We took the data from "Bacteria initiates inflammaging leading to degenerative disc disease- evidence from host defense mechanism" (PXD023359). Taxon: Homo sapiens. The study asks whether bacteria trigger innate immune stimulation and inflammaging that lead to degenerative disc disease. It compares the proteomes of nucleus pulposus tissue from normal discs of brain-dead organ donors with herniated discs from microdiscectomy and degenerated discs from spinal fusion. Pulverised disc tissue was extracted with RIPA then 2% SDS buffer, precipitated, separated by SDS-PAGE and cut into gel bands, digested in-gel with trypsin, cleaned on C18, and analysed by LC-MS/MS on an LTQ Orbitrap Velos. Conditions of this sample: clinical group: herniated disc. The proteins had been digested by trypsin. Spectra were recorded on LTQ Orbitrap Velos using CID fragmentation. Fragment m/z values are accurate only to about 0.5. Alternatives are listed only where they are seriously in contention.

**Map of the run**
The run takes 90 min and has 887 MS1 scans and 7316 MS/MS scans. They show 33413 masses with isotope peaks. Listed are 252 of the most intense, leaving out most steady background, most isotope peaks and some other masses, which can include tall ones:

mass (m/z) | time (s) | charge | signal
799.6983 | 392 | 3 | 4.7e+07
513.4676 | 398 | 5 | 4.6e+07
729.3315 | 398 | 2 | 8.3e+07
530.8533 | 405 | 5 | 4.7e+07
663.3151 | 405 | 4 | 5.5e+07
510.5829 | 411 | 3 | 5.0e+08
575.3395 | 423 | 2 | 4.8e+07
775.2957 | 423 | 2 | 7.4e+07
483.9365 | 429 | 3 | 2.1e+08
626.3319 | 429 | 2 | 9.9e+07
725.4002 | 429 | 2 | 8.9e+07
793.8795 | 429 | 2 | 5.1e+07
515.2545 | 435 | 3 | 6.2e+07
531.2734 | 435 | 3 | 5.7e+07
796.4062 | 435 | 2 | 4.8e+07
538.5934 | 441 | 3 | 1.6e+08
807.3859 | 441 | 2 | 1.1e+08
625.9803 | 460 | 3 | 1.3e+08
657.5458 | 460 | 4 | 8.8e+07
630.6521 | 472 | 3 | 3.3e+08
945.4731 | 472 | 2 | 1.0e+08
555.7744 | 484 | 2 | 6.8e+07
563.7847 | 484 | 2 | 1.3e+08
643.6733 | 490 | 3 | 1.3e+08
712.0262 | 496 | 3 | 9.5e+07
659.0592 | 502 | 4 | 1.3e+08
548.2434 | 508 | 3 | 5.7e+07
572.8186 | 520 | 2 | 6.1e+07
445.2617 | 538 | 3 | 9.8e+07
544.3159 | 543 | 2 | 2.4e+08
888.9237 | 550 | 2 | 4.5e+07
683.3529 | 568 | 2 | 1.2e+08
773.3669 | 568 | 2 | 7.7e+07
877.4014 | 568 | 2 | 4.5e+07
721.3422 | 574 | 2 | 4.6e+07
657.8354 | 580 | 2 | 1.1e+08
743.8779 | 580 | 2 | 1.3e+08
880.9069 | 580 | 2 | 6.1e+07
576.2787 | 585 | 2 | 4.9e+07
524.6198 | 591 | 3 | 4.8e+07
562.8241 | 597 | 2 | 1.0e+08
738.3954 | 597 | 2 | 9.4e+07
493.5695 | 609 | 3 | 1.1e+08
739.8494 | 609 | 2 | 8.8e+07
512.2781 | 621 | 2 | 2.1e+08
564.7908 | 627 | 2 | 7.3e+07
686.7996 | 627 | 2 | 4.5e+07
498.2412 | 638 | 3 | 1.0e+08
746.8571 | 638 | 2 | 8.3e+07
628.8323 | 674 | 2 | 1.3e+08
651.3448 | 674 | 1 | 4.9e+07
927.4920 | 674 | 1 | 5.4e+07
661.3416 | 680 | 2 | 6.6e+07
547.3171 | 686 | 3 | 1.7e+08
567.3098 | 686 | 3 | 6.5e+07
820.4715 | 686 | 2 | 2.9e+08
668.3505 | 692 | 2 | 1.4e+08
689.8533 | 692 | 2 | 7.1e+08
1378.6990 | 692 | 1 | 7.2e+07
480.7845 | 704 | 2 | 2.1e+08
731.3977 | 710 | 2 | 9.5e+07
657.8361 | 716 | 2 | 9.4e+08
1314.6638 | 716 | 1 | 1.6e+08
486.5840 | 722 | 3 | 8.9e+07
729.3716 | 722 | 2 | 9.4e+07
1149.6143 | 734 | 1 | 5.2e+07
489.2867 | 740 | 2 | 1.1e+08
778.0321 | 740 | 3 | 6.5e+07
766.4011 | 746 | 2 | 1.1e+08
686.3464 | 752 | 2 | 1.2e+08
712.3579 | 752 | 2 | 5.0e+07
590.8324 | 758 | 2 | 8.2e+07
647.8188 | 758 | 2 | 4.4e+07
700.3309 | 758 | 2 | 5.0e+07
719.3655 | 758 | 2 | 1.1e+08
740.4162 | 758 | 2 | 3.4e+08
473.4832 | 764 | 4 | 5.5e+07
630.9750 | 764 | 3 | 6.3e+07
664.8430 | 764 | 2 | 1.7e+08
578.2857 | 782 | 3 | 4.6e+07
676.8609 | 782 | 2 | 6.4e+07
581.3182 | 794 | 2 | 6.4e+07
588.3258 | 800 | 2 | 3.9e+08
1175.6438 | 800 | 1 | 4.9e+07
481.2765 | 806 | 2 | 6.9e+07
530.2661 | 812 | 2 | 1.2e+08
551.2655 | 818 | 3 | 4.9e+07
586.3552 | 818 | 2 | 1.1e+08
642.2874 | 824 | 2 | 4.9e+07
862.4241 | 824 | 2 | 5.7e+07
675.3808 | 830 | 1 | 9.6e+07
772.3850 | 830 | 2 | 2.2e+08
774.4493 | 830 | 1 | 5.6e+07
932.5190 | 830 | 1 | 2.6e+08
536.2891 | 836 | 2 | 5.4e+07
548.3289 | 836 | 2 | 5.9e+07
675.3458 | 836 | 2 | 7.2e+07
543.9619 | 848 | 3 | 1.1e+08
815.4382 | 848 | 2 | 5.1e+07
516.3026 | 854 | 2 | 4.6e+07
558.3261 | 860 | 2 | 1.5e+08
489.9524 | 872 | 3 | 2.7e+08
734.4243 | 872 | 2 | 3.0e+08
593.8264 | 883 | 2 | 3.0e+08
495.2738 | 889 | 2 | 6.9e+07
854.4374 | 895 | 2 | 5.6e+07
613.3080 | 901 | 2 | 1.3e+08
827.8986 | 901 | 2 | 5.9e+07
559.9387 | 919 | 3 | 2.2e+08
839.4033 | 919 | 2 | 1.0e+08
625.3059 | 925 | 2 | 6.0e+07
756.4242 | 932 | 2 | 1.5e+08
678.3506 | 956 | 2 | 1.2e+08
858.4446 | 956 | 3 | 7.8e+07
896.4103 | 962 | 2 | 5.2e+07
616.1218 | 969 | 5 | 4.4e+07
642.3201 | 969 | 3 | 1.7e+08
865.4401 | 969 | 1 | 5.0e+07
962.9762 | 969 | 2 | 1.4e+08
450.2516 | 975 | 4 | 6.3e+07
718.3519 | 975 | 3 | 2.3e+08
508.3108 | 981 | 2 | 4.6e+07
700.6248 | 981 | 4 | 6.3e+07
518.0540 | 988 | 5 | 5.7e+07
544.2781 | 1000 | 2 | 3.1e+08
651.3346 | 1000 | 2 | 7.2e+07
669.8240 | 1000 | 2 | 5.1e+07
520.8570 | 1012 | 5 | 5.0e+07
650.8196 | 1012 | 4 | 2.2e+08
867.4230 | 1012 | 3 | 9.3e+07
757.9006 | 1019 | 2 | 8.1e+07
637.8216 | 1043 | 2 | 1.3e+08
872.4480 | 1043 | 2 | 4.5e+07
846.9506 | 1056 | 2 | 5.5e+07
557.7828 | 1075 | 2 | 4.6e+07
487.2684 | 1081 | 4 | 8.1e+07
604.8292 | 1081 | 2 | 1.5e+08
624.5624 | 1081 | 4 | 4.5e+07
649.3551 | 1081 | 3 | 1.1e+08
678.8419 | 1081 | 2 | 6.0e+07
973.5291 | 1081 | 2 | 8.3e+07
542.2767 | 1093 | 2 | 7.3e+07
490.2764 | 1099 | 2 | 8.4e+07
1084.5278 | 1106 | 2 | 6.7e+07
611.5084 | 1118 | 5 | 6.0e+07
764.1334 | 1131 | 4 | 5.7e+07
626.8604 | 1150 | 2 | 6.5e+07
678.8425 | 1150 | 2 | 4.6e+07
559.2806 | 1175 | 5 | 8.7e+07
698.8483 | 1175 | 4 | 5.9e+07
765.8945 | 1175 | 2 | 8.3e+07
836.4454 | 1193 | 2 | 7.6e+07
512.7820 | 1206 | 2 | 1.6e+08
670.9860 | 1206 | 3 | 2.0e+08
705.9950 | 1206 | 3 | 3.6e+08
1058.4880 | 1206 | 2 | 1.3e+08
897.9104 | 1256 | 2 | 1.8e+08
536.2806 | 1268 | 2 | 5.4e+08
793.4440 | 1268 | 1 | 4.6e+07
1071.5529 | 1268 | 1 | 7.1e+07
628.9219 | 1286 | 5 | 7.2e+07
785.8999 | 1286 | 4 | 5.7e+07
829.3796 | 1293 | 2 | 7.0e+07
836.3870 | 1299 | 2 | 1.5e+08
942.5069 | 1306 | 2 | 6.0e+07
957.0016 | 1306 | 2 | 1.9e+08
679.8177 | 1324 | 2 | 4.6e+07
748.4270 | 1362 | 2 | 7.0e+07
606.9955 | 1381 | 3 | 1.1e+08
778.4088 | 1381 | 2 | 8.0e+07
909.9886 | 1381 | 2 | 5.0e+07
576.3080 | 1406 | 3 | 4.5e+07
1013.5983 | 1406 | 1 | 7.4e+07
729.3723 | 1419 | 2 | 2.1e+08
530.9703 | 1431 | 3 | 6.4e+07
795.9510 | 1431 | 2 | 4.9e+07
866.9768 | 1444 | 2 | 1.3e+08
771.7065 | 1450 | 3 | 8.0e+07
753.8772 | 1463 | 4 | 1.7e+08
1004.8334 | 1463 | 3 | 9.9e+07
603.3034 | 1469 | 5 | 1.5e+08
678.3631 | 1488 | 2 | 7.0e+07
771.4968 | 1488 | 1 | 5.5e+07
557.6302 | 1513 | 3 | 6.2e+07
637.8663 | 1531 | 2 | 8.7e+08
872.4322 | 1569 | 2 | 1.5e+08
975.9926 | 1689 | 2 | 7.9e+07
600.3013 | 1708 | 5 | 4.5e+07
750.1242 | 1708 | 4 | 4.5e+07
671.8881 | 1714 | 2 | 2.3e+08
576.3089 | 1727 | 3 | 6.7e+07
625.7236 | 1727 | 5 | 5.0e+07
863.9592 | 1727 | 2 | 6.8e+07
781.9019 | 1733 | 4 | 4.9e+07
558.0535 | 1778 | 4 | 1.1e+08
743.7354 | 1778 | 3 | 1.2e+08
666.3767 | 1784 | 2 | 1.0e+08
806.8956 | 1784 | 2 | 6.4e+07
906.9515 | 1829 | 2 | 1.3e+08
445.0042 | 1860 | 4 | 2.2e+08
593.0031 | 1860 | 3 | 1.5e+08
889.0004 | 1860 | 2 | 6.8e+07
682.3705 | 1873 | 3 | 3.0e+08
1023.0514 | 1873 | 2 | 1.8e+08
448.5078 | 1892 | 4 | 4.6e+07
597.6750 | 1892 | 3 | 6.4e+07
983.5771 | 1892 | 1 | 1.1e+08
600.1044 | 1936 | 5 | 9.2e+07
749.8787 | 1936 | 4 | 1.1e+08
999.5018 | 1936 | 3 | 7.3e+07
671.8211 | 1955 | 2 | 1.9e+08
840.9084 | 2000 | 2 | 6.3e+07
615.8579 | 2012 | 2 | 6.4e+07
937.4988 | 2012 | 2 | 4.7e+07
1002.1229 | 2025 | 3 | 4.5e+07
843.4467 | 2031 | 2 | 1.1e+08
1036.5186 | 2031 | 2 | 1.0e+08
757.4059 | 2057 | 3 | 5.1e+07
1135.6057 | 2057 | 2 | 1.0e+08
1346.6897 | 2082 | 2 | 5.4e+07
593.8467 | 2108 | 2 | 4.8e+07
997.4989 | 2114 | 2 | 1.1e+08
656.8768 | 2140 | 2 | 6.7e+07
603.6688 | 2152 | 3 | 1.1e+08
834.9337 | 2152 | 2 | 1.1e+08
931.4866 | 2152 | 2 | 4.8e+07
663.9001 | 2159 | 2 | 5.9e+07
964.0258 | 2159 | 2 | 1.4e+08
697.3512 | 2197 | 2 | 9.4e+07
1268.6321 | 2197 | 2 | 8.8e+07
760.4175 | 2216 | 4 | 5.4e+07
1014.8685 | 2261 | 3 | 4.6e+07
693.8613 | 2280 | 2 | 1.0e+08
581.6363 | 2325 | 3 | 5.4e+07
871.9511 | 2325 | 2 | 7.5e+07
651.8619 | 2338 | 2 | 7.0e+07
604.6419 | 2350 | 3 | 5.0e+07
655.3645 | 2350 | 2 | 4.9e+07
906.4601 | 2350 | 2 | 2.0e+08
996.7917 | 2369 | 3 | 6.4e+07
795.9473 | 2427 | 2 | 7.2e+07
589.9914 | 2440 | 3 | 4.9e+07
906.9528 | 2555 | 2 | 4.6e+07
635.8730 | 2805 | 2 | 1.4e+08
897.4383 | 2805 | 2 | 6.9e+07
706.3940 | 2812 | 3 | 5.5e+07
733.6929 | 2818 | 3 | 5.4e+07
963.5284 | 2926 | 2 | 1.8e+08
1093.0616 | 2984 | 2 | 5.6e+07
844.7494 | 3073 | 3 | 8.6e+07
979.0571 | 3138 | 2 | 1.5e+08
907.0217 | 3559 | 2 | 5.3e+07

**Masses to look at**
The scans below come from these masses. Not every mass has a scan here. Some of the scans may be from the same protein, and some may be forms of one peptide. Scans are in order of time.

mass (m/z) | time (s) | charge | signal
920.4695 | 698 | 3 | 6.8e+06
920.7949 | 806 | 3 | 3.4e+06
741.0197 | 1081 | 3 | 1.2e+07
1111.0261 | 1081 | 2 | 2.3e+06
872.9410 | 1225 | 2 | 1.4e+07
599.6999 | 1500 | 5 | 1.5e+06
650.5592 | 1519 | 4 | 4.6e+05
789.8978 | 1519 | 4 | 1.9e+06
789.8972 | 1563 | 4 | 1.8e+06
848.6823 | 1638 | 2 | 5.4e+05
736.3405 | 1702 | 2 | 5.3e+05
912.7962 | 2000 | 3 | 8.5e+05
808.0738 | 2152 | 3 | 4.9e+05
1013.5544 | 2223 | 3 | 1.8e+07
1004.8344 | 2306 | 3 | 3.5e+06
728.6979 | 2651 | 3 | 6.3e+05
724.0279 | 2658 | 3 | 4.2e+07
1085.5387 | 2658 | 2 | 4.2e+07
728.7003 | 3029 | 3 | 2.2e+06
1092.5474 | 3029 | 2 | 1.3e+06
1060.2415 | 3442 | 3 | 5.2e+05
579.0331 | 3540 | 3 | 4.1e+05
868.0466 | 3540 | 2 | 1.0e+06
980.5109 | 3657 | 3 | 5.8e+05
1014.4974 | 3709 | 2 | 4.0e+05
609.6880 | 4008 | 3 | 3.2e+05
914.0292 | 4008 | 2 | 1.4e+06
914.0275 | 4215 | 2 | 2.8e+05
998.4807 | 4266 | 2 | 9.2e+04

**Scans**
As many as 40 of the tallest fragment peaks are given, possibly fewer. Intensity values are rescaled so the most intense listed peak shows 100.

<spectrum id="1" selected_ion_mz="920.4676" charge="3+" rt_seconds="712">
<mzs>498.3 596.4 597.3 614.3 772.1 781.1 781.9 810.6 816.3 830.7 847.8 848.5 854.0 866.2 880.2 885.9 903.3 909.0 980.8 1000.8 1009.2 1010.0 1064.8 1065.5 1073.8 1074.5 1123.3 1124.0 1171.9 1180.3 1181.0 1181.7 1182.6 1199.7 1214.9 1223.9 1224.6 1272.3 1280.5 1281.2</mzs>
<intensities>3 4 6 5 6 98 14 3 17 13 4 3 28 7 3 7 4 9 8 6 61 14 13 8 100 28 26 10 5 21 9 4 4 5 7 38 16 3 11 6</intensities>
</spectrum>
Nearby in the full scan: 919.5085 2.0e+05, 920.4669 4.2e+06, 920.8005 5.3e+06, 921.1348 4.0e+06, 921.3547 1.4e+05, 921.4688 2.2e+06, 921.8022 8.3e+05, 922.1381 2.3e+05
Suggested sequence: SLLSNVEGDNAVPMQHNNRPTQPLK
Confidence in the match: probable, 90%
Matched peaks:
781.1: y13(2+)
830.7: y14(2+)
980.8: y17(2+)
1009.2: y18(2+)
1073.8: y19(2+)
1123.3: y20(2+)
1180.3: y21(2+)
1223.9: y22(2+)
816.3: y22(3+)
1280.5: y23(2+)
854.0: y23(3+)
614.3: b6
1199.7: b12
772.1: y13-H2O(2+)
1064.8: y19-H2O(2+)
498.3: b5-NH3
596.4: b6-H2O
597.3: b6-NH3
1181.7: b12-H2O
1182.6: b12-NH3

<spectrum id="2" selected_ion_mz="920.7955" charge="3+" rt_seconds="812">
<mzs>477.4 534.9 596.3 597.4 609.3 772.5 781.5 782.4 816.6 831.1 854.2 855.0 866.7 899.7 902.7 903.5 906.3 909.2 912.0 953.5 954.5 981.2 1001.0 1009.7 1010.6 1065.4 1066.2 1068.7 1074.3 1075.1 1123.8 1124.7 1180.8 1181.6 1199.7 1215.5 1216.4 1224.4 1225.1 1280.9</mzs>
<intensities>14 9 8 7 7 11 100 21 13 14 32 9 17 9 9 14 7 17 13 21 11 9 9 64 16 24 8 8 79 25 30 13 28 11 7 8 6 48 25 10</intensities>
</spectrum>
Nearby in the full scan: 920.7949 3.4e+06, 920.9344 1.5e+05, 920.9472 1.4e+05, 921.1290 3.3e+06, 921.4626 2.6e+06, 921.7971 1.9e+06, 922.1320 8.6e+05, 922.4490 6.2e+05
Relative to scan 1, this peptide measures about 0.98 Da heavier. The peaks in common include that scan's y14(2+), y17(2+), y18(2+), y21(2+), y22(2+), y22(3+), y23(2+) and y23(3+).
Suggested sequence: SLLSNVEGDNAVPMQHN[Deamidated]NRPTQPLK
Confidence in the match: favoured, 65%
Not ruled out: SLLSNVEGDNAVPMQHNN[Deamidated]RPTQPLK (outside chance, 15%); SLLSNVEGDNAVPMQHNNRPTQ[Deamidated]PLK (outside chance, 10%)
Matched peaks for the first candidate:
953.5: y8
477.4: y8(2+)
1068.7: y9
534.9: y9(2+)
781.5: y13(2+)
831.1: y14(2+)
866.7: y15(2+)
981.2: y17(2+)
1009.7: y18(2+)
1074.3: y19(2+)
1123.8: y20(2+)
1180.8: y21(2+)
1224.4: y22(2+)
816.6: y22(3+)
1280.9: y23(2+)
854.2: y23(3+)
1199.7: b12
596.3: b6-H2O
772.5: y13-H2O(2+) or a8
954.5: y8 isotope

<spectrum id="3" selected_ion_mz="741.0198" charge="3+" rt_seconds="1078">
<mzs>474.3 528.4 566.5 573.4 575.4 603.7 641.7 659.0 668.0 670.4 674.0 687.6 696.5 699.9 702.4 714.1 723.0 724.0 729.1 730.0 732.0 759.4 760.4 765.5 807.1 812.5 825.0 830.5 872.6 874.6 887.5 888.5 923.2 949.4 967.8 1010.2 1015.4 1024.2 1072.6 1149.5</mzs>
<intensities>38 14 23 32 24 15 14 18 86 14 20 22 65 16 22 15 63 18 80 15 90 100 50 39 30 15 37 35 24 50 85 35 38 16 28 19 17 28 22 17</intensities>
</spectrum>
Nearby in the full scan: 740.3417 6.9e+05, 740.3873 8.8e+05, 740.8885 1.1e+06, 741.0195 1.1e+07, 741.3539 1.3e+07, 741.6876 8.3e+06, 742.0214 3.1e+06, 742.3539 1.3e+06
Suggested sequence: DSC[Propionamide]TMRPSSLGQGAGEVWLR
Confidence in the match: probable, 90%
Matched peaks:
474.3: y3
573.4: y4
702.4: y5
759.4: y6
830.5: y7
887.5: y8
1072.6: y10
729.1: y14(2+)
807.1: y15(2+)
872.6: y16(2+)
923.2: y17(2+)
1010.2: y18(2+)
674.0: y18(3+)
765.5: b6
949.4: b8
1149.5: b10
575.4: b10(2+)
603.7: b11(2+)
668.0: b12(2+)
696.5: b13(2+)
732.0: b14(2+)
825.0: b16(2+)
874.6: b17(2+)
967.8: b18(2+)
1024.2: b19(2+)
812.5: y7-H2O
566.5: b10-H2O(2+)
659.0: b12-H2O(2+)
687.6: b13-H2O(2+)
723.0: b14-H2O(2+)
888.5: y8 isotope

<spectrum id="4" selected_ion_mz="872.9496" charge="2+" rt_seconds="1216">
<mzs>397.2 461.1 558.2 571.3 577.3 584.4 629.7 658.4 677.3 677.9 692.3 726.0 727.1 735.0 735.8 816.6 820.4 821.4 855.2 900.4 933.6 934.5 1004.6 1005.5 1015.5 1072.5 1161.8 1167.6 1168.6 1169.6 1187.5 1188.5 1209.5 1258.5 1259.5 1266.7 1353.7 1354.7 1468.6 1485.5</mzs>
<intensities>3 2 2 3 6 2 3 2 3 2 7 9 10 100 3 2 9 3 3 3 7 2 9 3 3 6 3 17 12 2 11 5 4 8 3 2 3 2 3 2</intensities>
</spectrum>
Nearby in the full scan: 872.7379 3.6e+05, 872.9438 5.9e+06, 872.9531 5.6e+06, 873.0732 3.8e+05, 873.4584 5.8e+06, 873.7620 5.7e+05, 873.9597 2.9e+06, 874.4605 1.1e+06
Suggested sequence: LYPIAN[Deamidated]GN[Deamidated]NQSPVDIK
Confidence in the match: favoured, 70%
Not ruled out: LYPIAN[Deamidated]GNN[Deamidated]QSPVDIK (outside chance, 10%); LYPIAN[Deamidated]GNNQ[Deamidated]SPVDIK (outside chance, 5%)
Matched peaks for the first candidate:
571.3: y5
658.4: y6
900.4: y8
1015.5: y9
1072.5: y10
1187.5: y11
1258.5: y12
629.7: y12(2+)
735.0: y14(2+)
558.2: b5
1485.5: b14
726.0: y14-H2O(2+)
1188.5: y11 isotope
1259.5: y12 isotope

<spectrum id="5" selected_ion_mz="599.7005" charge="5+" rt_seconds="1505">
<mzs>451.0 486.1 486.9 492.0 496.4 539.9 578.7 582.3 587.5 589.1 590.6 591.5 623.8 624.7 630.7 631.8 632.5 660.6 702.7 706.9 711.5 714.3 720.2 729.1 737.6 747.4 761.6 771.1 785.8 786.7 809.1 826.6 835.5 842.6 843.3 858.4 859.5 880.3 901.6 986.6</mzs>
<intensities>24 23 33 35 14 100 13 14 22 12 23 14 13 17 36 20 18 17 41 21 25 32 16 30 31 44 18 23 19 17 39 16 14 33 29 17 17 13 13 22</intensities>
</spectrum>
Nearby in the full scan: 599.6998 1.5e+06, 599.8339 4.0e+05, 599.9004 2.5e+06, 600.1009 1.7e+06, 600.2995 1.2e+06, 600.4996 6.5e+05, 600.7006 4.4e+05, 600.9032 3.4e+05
Suggested sequence: unidentified

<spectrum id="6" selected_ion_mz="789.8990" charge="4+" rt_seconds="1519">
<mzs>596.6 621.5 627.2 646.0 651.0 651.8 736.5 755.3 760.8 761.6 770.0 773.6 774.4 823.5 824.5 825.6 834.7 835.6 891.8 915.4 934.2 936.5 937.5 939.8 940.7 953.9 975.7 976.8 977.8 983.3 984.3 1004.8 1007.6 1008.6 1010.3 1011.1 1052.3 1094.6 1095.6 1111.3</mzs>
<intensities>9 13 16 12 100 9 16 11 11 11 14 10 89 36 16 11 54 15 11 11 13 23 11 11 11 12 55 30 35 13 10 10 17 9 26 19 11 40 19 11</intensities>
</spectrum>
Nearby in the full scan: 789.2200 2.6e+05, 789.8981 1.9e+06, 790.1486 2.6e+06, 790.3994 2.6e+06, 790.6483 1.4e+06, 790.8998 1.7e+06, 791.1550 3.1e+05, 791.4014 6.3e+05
Suggested sequence: KVADALTNAVAHVDDM[Oxidation]PNALSALSDLHAH[Oxidation]K
Confidence in the match: outside chance, 35%
Not ruled out: KVADALTNAVAHVDDM[Oxidation]PNALSALSDLH[Oxidation]AHK (outside chance, 35%)
Matched peaks for the first candidate:
736.5: y6
823.5: y7
936.5: y8
1007.6: y9
1094.6: y10
934.2: y17(2+)
1052.3: y19(2+)
596.6: b12(2+)
646.0: b13(2+)
760.8: b15(2+)
834.7: b16(2+)
975.7: b19(2+)
651.0: b19(3+)
1111.3: b22(2+)
824.5: y7 isotope
937.5: y8 isotope
1008.6: y9 isotope
1095.6: y10 isotope

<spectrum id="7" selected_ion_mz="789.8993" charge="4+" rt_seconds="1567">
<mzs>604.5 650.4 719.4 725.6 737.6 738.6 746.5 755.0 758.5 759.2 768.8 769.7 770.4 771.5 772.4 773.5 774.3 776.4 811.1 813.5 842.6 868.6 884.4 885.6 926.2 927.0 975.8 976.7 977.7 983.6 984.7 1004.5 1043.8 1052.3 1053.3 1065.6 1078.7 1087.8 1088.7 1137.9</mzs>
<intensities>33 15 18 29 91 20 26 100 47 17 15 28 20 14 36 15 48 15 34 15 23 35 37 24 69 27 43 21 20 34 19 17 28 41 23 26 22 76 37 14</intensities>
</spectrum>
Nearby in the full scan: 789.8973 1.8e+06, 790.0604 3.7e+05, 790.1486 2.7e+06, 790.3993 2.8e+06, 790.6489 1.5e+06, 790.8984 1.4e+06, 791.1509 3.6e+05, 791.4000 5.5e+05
Suggested sequence: KVADALTNAVAH[Oxidation]VDDM[Oxidation]PNALSALSDLHAHK
Confidence in the match: outside chance, 35%
Matched peaks:
1078.7: y10
737.6: y14(2+)
811.1: y15(2+)
868.6: y16(2+)
926.2: y17(2+)
975.8: y18(2+)
1052.3: y19(2+)
1087.8: y20(2+)
725.6: y20(3+)
758.5: y21(3+)
813.5: b8
884.4: b9
604.5: b12(2+)
768.8: b15(2+)
842.6: b16(2+)
983.6: b10 or b19(2+)
1004.5: b29(3+) or y29-H2O(3+)
885.6: b9 isotope

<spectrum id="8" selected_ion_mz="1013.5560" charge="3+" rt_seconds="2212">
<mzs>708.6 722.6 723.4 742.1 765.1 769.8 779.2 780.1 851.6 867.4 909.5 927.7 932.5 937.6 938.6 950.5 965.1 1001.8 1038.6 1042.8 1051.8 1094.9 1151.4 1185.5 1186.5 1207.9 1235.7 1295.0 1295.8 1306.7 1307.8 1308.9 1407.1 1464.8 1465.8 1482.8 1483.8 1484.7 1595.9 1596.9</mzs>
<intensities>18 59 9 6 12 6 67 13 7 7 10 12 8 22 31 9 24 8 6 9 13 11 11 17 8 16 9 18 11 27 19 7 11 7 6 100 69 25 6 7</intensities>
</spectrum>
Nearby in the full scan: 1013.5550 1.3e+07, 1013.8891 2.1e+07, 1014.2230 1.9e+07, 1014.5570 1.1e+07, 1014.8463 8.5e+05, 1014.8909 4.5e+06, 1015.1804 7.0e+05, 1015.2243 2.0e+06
Suggested sequence: LLSHC[Propionamide]LLVTLAAHLPAEFTPAVHASLDK
Confidence in the match: probable, 85%
Matched peaks:
937.6: y9
1038.6: y10
1185.5: y11
1482.8: y14
742.1: y14(2+)
1595.9: y15
867.4: y16(2+)
1094.9: y21(2+)
1151.4: y22(2+)
1207.9: y23(2+)
1295.0: y24(2+)
909.5: y25(3+)
1407.1: y26(2+)
851.6: b7
950.5: b8
1235.7: b11
1306.7: b12
722.6: b13(2+)
779.2: b14(2+)
927.7: b17(2+)
1051.8: b19(2+)
965.1: b27(3+)
1464.8: y14-H2O
769.8: b14-H2O(2+)
1042.8: b19-H2O(2+)
1186.5: y11 isotope
1307.8: b12 isotope
1465.8: y14-H2O isotope
1483.8: y14 isotope
1596.9: y15 isotope

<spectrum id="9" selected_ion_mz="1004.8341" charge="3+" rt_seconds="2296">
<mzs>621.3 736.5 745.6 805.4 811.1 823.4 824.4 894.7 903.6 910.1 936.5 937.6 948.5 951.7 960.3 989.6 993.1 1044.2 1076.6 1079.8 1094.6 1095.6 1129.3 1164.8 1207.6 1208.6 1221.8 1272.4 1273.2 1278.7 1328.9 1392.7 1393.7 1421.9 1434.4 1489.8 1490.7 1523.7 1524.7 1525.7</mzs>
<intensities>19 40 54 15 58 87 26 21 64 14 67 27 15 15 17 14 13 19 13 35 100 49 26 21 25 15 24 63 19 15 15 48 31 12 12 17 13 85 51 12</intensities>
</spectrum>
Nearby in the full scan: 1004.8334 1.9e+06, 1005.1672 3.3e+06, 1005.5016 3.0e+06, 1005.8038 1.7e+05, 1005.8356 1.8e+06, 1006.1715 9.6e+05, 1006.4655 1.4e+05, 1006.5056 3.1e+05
Suggested sequence: VADALTNAVAHVDDMPNALSALSDLHAH[Oxidation]K
Confidence in the match: outside chance, 35%
Not ruled out: VADALTNAVAHVDDMPNALSALSDLH[Oxidation]AHK (outside chance, 35%)
Matched peaks for the first candidate:
621.3: y5
736.5: y6
823.4: y7
936.5: y8
1094.6: y10
1207.6: y11
1278.7: y12
1489.8: y14
745.6: y14(2+)
1044.2: y19(2+)
1079.8: y20(2+)
1129.3: y21(2+)
1164.8: y22(2+)
1221.8: y23(2+)
1272.4: y24(2+)
1328.9: y25(2+)
910.1: y26(3+)
1421.9: y27(2+)
948.5: y27(3+)
1523.7: b15
903.6: b18(2+)
960.3: b19(2+)
805.4: y7-H2O
989.6: y9-H2O
1076.6: y10-H2O
894.7: b18-H2O(2+)
811.1: y15(2+) or b16(2+)
1392.7: y13 or b14
824.4: y7 isotope
937.6: y8 isotope
1208.6: y11 isotope
1490.7: y14 isotope
1524.7: b15 isotope

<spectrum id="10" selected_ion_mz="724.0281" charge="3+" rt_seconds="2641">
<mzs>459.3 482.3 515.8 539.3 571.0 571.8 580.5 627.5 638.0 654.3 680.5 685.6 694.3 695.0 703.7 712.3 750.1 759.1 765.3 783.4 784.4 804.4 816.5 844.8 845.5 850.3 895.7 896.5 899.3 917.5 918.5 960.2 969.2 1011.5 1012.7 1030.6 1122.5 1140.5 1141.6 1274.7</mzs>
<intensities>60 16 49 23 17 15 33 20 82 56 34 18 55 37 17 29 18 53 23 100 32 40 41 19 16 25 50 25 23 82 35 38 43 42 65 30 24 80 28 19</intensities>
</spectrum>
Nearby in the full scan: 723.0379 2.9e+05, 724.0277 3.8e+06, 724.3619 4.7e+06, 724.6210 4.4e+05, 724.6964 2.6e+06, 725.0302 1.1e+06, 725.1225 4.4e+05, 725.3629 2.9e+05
Suggested sequence: RLDFTGNLIEDIEDGTFSK
Confidence in the match: secure, 99%
Matched peaks:
482.3: y4
539.3: y5
654.3: y6
783.4: y7
1011.5: y9
1140.5: y10
571.0: y10(2+)
627.5: y11(2+)
804.4: b7
917.5: b8
459.3: b8(2+)
1030.6: b9
515.8: b9(2+)
580.5: b10(2+)
1274.7: b11
638.0: b11(2+)
694.3: b12(2+)
759.1: b13(2+)
816.5: b14(2+)
844.8: b15(2+)
895.7: b16(2+)
969.2: b17(2+)
1012.7: b18(2+)
765.3: y7-H2O
1122.5: y10-H2O
685.6: b12-H2O(2+)
750.1: b13-H2O(2+)
784.4: y7 isotope
918.5: b8 isotope
1141.6: y10 isotope

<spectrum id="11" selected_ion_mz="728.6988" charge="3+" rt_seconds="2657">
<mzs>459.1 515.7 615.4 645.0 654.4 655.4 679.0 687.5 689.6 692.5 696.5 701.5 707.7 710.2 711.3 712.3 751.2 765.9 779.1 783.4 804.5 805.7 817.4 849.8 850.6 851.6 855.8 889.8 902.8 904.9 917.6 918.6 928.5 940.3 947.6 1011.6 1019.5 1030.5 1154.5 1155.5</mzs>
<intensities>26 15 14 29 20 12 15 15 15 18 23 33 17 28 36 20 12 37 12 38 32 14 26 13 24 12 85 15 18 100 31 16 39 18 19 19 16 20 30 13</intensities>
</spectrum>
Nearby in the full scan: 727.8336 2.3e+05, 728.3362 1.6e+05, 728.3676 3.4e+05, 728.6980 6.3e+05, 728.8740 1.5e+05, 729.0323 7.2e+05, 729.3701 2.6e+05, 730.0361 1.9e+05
Compared with scan 10, this peptide measures about 14.01 Da heavier. Shared peaks include scan 10's b7, b8, b9, y6, y7 and y9. Moved by the same mass, divided by the ion's charge: scan 10's b11(2+) to 645.0, b12(2+) to 701.5, b13(2+) to 765.9, b16(2+) to 902.8, b18(2+) to 1019.5.
Suggested sequence: RLDFTGNLIE[Methyl]DIEDGTFSK
Confidence in the match: probable, 85%
Not ruled out: RLDFTGNLIED[Methyl]IEDGTFSK (outside chance, 5%)
Matched peaks for the first candidate:
654.4: y6
783.4: y7
1011.6: y9
1154.5: y10
804.5: b7
917.6: b8
1030.5: b9
645.0: b11(2+)
701.5: b12(2+)
765.9: b13(2+)
902.8: b16(2+)
1019.5: b18(2+)
615.4: b5-H2O
692.5: b12-H2O(2+)
805.7: b7 isotope
918.6: b8 isotope
1155.5: y10 isotope

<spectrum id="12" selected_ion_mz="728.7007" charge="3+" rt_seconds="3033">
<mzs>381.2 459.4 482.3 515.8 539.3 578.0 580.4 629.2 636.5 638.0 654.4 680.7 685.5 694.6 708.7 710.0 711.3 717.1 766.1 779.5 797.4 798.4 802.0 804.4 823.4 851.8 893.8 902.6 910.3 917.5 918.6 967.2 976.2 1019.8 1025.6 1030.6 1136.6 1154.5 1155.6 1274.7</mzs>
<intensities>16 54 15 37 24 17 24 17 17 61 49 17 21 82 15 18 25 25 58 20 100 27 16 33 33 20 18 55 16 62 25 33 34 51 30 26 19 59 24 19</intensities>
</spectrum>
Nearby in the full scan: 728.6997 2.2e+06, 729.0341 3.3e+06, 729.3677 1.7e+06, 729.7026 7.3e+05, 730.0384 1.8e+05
Same precursor as scan 11, but 6 min later. A modification may sit on another residue here, which would move the fragments between the two sites. Recurring here: scan 11's b7, b8, b9, b13(2+), b16(2+), b18(2+), y6 and y10.
Suggested sequence: RLDFTGNLIEDIE[Methyl]DGTFSK
Confidence in the match: probable, 90%
Matched peaks:
381.2: y3
482.3: y4
539.3: y5
654.4: y6
797.4: y7
1025.6: y9
1154.5: y10
578.0: y10(2+)
804.4: b7
917.5: b8
459.4: b8(2+)
1030.6: b9
515.8: b9(2+)
580.4: b10(2+)
1274.7: b11
638.0: b11(2+)
694.6: b12(2+)
766.1: b13(2+)
823.4: b14(2+)
851.8: b15(2+)
902.6: b16(2+)
976.2: b17(2+)
1019.8: b18(2+)
685.5: b12-H2O(2+)
967.2: b17-H2O(2+)
798.4: y7 isotope
918.6: b8 isotope
1155.6: y10 isotope

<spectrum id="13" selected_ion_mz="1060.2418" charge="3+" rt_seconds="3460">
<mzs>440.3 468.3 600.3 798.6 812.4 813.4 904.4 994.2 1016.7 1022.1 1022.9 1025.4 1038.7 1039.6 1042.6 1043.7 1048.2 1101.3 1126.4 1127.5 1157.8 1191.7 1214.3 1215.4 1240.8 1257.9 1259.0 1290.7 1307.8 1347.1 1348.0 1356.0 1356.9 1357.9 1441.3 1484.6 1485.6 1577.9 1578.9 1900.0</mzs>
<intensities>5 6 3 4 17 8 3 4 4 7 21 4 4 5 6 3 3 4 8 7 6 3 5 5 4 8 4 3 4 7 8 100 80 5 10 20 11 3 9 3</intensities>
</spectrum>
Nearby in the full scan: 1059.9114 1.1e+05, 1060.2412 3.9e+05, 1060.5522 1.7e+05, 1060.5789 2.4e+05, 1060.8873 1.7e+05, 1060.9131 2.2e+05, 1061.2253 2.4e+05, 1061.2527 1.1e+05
Suggested sequence: none found

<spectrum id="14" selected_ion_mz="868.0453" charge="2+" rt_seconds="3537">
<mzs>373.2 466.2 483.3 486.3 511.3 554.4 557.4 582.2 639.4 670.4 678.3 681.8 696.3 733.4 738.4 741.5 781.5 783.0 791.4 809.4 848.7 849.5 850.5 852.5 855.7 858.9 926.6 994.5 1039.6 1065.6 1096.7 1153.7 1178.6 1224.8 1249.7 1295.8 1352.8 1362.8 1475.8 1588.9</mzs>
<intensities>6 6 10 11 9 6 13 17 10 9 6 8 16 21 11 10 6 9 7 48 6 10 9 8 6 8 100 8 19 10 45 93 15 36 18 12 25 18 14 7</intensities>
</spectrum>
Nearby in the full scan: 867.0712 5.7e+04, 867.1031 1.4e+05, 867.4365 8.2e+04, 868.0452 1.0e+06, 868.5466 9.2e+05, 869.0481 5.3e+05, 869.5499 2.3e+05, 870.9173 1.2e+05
Suggested sequence: no peptide assigned

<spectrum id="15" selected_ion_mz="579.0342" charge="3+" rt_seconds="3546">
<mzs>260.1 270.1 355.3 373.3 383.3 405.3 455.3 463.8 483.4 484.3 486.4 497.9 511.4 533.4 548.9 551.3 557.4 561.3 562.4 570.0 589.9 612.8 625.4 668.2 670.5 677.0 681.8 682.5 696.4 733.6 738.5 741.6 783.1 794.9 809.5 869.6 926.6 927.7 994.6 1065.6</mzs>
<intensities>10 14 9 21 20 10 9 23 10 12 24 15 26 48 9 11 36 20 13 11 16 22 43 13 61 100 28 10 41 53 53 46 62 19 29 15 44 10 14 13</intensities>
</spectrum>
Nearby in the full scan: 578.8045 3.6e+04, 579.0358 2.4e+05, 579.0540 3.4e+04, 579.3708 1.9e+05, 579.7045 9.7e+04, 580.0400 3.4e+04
Suggested sequence: unassigned

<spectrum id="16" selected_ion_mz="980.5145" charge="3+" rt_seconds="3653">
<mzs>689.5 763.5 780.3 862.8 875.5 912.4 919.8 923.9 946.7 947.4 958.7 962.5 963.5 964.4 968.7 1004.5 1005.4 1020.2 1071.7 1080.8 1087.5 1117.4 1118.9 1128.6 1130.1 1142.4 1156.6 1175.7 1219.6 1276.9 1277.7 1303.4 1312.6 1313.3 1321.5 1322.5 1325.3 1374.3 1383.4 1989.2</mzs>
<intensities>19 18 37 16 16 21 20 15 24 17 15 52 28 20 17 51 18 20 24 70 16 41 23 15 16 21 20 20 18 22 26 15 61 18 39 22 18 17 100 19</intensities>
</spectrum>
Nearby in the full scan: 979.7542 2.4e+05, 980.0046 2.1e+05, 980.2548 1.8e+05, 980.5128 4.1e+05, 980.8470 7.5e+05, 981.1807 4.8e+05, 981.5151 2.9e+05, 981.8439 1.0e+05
Suggested sequence: not identified

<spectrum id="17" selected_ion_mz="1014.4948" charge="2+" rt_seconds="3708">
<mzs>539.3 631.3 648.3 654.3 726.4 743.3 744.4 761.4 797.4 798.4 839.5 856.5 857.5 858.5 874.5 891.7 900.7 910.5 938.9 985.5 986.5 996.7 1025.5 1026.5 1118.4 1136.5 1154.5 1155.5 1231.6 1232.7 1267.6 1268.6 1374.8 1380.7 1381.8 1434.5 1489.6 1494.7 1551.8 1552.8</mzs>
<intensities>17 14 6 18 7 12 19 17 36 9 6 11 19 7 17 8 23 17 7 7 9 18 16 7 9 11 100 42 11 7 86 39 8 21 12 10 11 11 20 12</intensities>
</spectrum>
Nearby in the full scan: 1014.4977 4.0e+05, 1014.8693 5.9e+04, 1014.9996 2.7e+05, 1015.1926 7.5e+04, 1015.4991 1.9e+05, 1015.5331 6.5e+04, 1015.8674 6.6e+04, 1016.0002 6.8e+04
Against scan 11, this peptide measures about 156.10 Da lighter. Shared peaks include that scan's y6 and y10. Shifted by that mass: that scan's b7 to 648.3 (b6 here), b8 to 761.4 (b7 here), b9 to 874.5 (b8 here).
Suggested sequence: LDFTGNLIEDIE[Methyl]DGTFSK
Confidence in the match: probable, 90%
Matched peaks:
539.3: y5
654.3: y6
797.4: y7
910.5: y8
1025.5: y9
1154.5: y10
1267.6: y11
1380.7: y12
1494.7: y13
1551.8: y14
900.7: y16(2+)
648.3: b6
761.4: b7
874.5: b8
1118.4: b10
1231.6: b11
1374.8: b12
1489.6: b13
1136.5: y10-H2O
631.3: b6-NH3
743.3: b7-H2O
744.4: b7-NH3
856.5: b8-H2O
857.5: b8-NH3
985.5: b9-H2O
986.5: b9-NH3
798.4: y7 isotope
858.5: b8-NH3 isotope
1026.5: y9 isotope
1155.5: y10 isotope
1232.7: b11 isotope
1268.6: y11 isotope
1381.8: y12 isotope
1552.8: y14 isotope

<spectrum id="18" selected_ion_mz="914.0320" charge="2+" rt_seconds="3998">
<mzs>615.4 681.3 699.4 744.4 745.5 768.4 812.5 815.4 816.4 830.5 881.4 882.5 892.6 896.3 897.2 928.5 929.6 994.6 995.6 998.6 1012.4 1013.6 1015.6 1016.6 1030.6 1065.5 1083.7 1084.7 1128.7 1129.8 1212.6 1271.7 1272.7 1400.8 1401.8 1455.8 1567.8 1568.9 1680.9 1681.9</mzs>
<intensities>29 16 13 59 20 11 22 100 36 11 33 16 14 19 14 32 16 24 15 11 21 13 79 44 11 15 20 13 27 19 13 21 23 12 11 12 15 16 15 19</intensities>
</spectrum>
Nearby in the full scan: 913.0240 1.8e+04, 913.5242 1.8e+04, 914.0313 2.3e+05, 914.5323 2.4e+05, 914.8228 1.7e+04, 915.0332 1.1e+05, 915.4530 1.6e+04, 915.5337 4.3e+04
Suggested sequence: LSLLEE[Methyl]LSLAENQLLK
Confidence in the match: probable, 85%
Matched peaks:
615.4: y5
744.4: y6
815.4: y7
928.5: y8
1015.6: y9
1128.7: y10
1271.7: y11
1400.8: y12
699.4: b6
812.5: b7
1083.7: b10
1212.6: b11
1567.8: b14
1680.9: b15
998.6: y9-NH3
681.3: b6-H2O
994.6: b9-H2O
745.5: y6 isotope
816.4: y7 isotope
929.6: y8 isotope
995.6: b9-H2O isotope
1016.6: y9 isotope
1084.7: b10 isotope
1129.8: y10 isotope
1401.8: y12 isotope
1568.9: b14 isotope
1681.9: b15 isotope

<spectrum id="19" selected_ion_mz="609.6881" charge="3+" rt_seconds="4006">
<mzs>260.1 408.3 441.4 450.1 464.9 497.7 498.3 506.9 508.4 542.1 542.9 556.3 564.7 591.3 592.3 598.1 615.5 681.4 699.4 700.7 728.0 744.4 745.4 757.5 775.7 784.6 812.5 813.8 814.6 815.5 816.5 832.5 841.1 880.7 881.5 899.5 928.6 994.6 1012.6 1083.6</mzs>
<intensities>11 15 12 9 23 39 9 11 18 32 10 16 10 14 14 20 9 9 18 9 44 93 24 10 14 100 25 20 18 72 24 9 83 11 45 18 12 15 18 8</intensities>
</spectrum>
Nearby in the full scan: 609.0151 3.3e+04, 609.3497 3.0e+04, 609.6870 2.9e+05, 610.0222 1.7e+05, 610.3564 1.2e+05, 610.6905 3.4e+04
The same neutral mass as scan 18, in a different charge state and at about the same time. Recurring here: scan 18's b6, b7, b10, y5, y6, y7 and y8.
Suggested sequence: LSLLEE[Methyl]LSLAENQLLK
Confidence in the match: favoured, 75%
Not ruled out: LSLLE[Methyl]ELSLAENQLLK (outside chance, 15%)
Matched peaks for the first candidate:
260.1: y2
615.5: y5
744.4: y6
815.5: y7
408.3: y7(2+)
928.6: y8
464.9: y8(2+)
508.4: y9(2+)
700.7: y12(2+)
757.5: y13(2+)
813.8: y14(2+)
556.3: b5
699.4: b6
812.5: b7
899.5: b8
1012.6: b9
506.9: b9(2+)
1083.6: b10
542.1: b10(2+)
728.0: b13(2+)
784.6: b14(2+)
841.1: b15(2+)
681.4: b6-H2O
881.5: b8-H2O
441.4: b8-H2O(2+)
994.6: b9-H2O
497.7: b9-H2O(2+)
775.7: b14-H2O(2+)
745.4: y6 isotope
816.5: y7 isotope

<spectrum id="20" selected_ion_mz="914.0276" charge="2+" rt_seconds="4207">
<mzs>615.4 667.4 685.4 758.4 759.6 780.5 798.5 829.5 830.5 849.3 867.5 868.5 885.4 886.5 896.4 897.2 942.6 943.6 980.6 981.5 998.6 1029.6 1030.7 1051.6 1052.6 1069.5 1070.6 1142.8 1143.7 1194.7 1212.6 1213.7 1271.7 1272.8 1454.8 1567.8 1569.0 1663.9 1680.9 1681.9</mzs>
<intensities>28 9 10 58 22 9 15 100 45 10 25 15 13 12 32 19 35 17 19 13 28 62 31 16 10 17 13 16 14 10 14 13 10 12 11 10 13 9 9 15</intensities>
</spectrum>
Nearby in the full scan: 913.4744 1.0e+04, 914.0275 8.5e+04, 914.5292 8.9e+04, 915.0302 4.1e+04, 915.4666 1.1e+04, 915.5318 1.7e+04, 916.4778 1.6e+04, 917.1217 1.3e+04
The same precursor as scan 18, but 3 min later. A modification may sit on another residue here, which would move the fragments between the two sites. Recurring here: that scan's b11, b14, b15, y5 and y11.
Suggested sequence: LSLLEELSLAE[Methyl]NQLLK
Confidence in the match: probable, 90%
Matched peaks:
615.4: y5
758.4: y6
829.5: y7
942.6: y8
1029.6: y9
1142.8: y10
1271.7: y11
685.4: b6
798.5: b7
885.4: b8
998.6: b9
1069.5: b10
1212.6: b11
1454.8: b13
1567.8: b14
1680.9: b15
667.4: b6-H2O
780.5: b7-H2O
867.5: b8-H2O
980.6: b9-H2O
1051.6: b10-H2O
1194.7: b11-H2O
1663.9: b15-NH3
759.6: y6 isotope
830.5: y7 isotope
868.5: b8-H2O isotope
943.6: y8 isotope
981.5: b9-H2O isotope
1030.7: y9 isotope
1052.6: b10-H2O isotope
1070.6: b10 isotope
1143.7: y10 isotope
1213.7: b11 isotope

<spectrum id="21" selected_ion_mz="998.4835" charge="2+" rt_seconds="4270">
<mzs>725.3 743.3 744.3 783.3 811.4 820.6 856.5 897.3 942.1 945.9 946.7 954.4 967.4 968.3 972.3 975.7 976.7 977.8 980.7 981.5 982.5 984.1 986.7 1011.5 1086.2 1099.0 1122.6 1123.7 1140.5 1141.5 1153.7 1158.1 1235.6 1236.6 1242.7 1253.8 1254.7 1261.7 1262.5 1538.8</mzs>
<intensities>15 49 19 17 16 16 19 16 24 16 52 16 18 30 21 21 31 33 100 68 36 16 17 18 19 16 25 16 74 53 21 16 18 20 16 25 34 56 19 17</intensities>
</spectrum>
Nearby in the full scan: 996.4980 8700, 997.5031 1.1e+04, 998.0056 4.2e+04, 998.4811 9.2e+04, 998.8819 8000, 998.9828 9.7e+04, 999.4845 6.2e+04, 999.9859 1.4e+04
Suggested sequence: LDFT[Dehydrated]GNLIEDIEDGTFSK
Confidence in the match: outside chance, 20%
Not ruled out: LD[Dehydrated]FTGNLIEDIEDGTFSK (outside chance, 20%)
Matched peaks for the first candidate:
783.3: y7
1011.5: y9
1140.5: y10
1253.8: y11
942.1: y17(2+)
743.3: b7
856.5: b8
1235.6: y11-H2O
1236.6: y11-NH3
725.3: b7-H2O
967.4: b9-H2O
744.3: b7 isotope
1141.5: y10 isotope

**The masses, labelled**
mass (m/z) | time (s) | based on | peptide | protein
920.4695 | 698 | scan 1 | SLLSNVEGDNAVPMQHNNRPTQPLK | CA1
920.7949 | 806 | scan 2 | SLLSNVEGDNAVPMQHN[Deamidated]NRPTQPLK (site uncertain) | CA1
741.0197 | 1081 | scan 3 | DSC[Propionamide]TMRPSSLGQGAGEVWLR | FGFBP2
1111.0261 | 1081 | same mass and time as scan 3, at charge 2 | DSC[Propionamide]TMRPSSLGQGAGEVWLR | FGFBP2
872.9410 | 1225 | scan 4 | LYPIAN[Deamidated]GN[Deamidated]NQSPVDIK (site uncertain) | CA1
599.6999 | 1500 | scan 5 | not assigned | -
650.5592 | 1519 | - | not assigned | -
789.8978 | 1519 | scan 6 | KVADALTNAVAHVDDM[Oxidation]PNALSALSDLHAH[Oxidation]K (only a guess) | HBA1 (or a close relative), if the peptide is right
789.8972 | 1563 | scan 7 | KVADALTNAVAH[Oxidation]VDDM[Oxidation]PNALSALSDLHAHK (only a guess) | HBA1 (or a close relative), if the peptide is right
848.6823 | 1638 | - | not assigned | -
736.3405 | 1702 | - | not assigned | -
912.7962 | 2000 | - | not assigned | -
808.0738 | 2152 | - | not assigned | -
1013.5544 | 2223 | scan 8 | LLSHC[Propionamide]LLVTLAAHLPAEFTPAVHASLDK | HBA1 (or a close relative)
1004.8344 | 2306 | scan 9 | VADALTNAVAHVDDMPNALSALSDLHAH[Oxidation]K (only a guess) | HBA1 (or a close relative), if the peptide is right
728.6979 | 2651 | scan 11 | RLDFTGNLIE[Methyl]DIEDGTFSK (site uncertain) | OGN
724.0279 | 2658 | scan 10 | RLDFTGNLIEDIEDGTFSK | OGN
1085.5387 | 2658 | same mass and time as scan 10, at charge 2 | RLDFTGNLIEDIEDGTFSK | OGN
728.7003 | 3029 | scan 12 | RLDFTGNLIEDIE[Methyl]DGTFSK | OGN
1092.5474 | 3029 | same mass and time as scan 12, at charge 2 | RLDFTGNLIEDIE[Methyl]DGTFSK | OGN
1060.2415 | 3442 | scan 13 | not assigned | -
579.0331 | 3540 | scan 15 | not assigned | -
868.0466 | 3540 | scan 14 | not assigned | -
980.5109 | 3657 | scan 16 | not assigned | -
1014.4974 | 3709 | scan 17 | LDFTGNLIEDIE[Methyl]DGTFSK | OGN
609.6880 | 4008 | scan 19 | LSLLEE[Methyl]LSLAENQLLK (site uncertain) | OGN
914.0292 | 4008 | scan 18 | LSLLEE[Methyl]LSLAENQLLK | OGN
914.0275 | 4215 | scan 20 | LSLLEELSLAE[Methyl]NQLLK | OGN
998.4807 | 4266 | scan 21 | LDFT[Dehydrated]GNLIEDIEDGTFSK (only a guess) | OGN, if the peptide is right

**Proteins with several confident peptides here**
- Scans 1, 2 and 4: 2 peptides of Carbonic anhydrase 1 (CA1, P00915). These scans cover residues 20-35 and 229-253 of its 261 residues.
- Scans 10, 11, 12, 17, 18, 19 and 20: 3 peptides of Mimecan (OGN, P20774). These scans cover residues 147-181 of its 298 residues. Scan 21 may belong here too.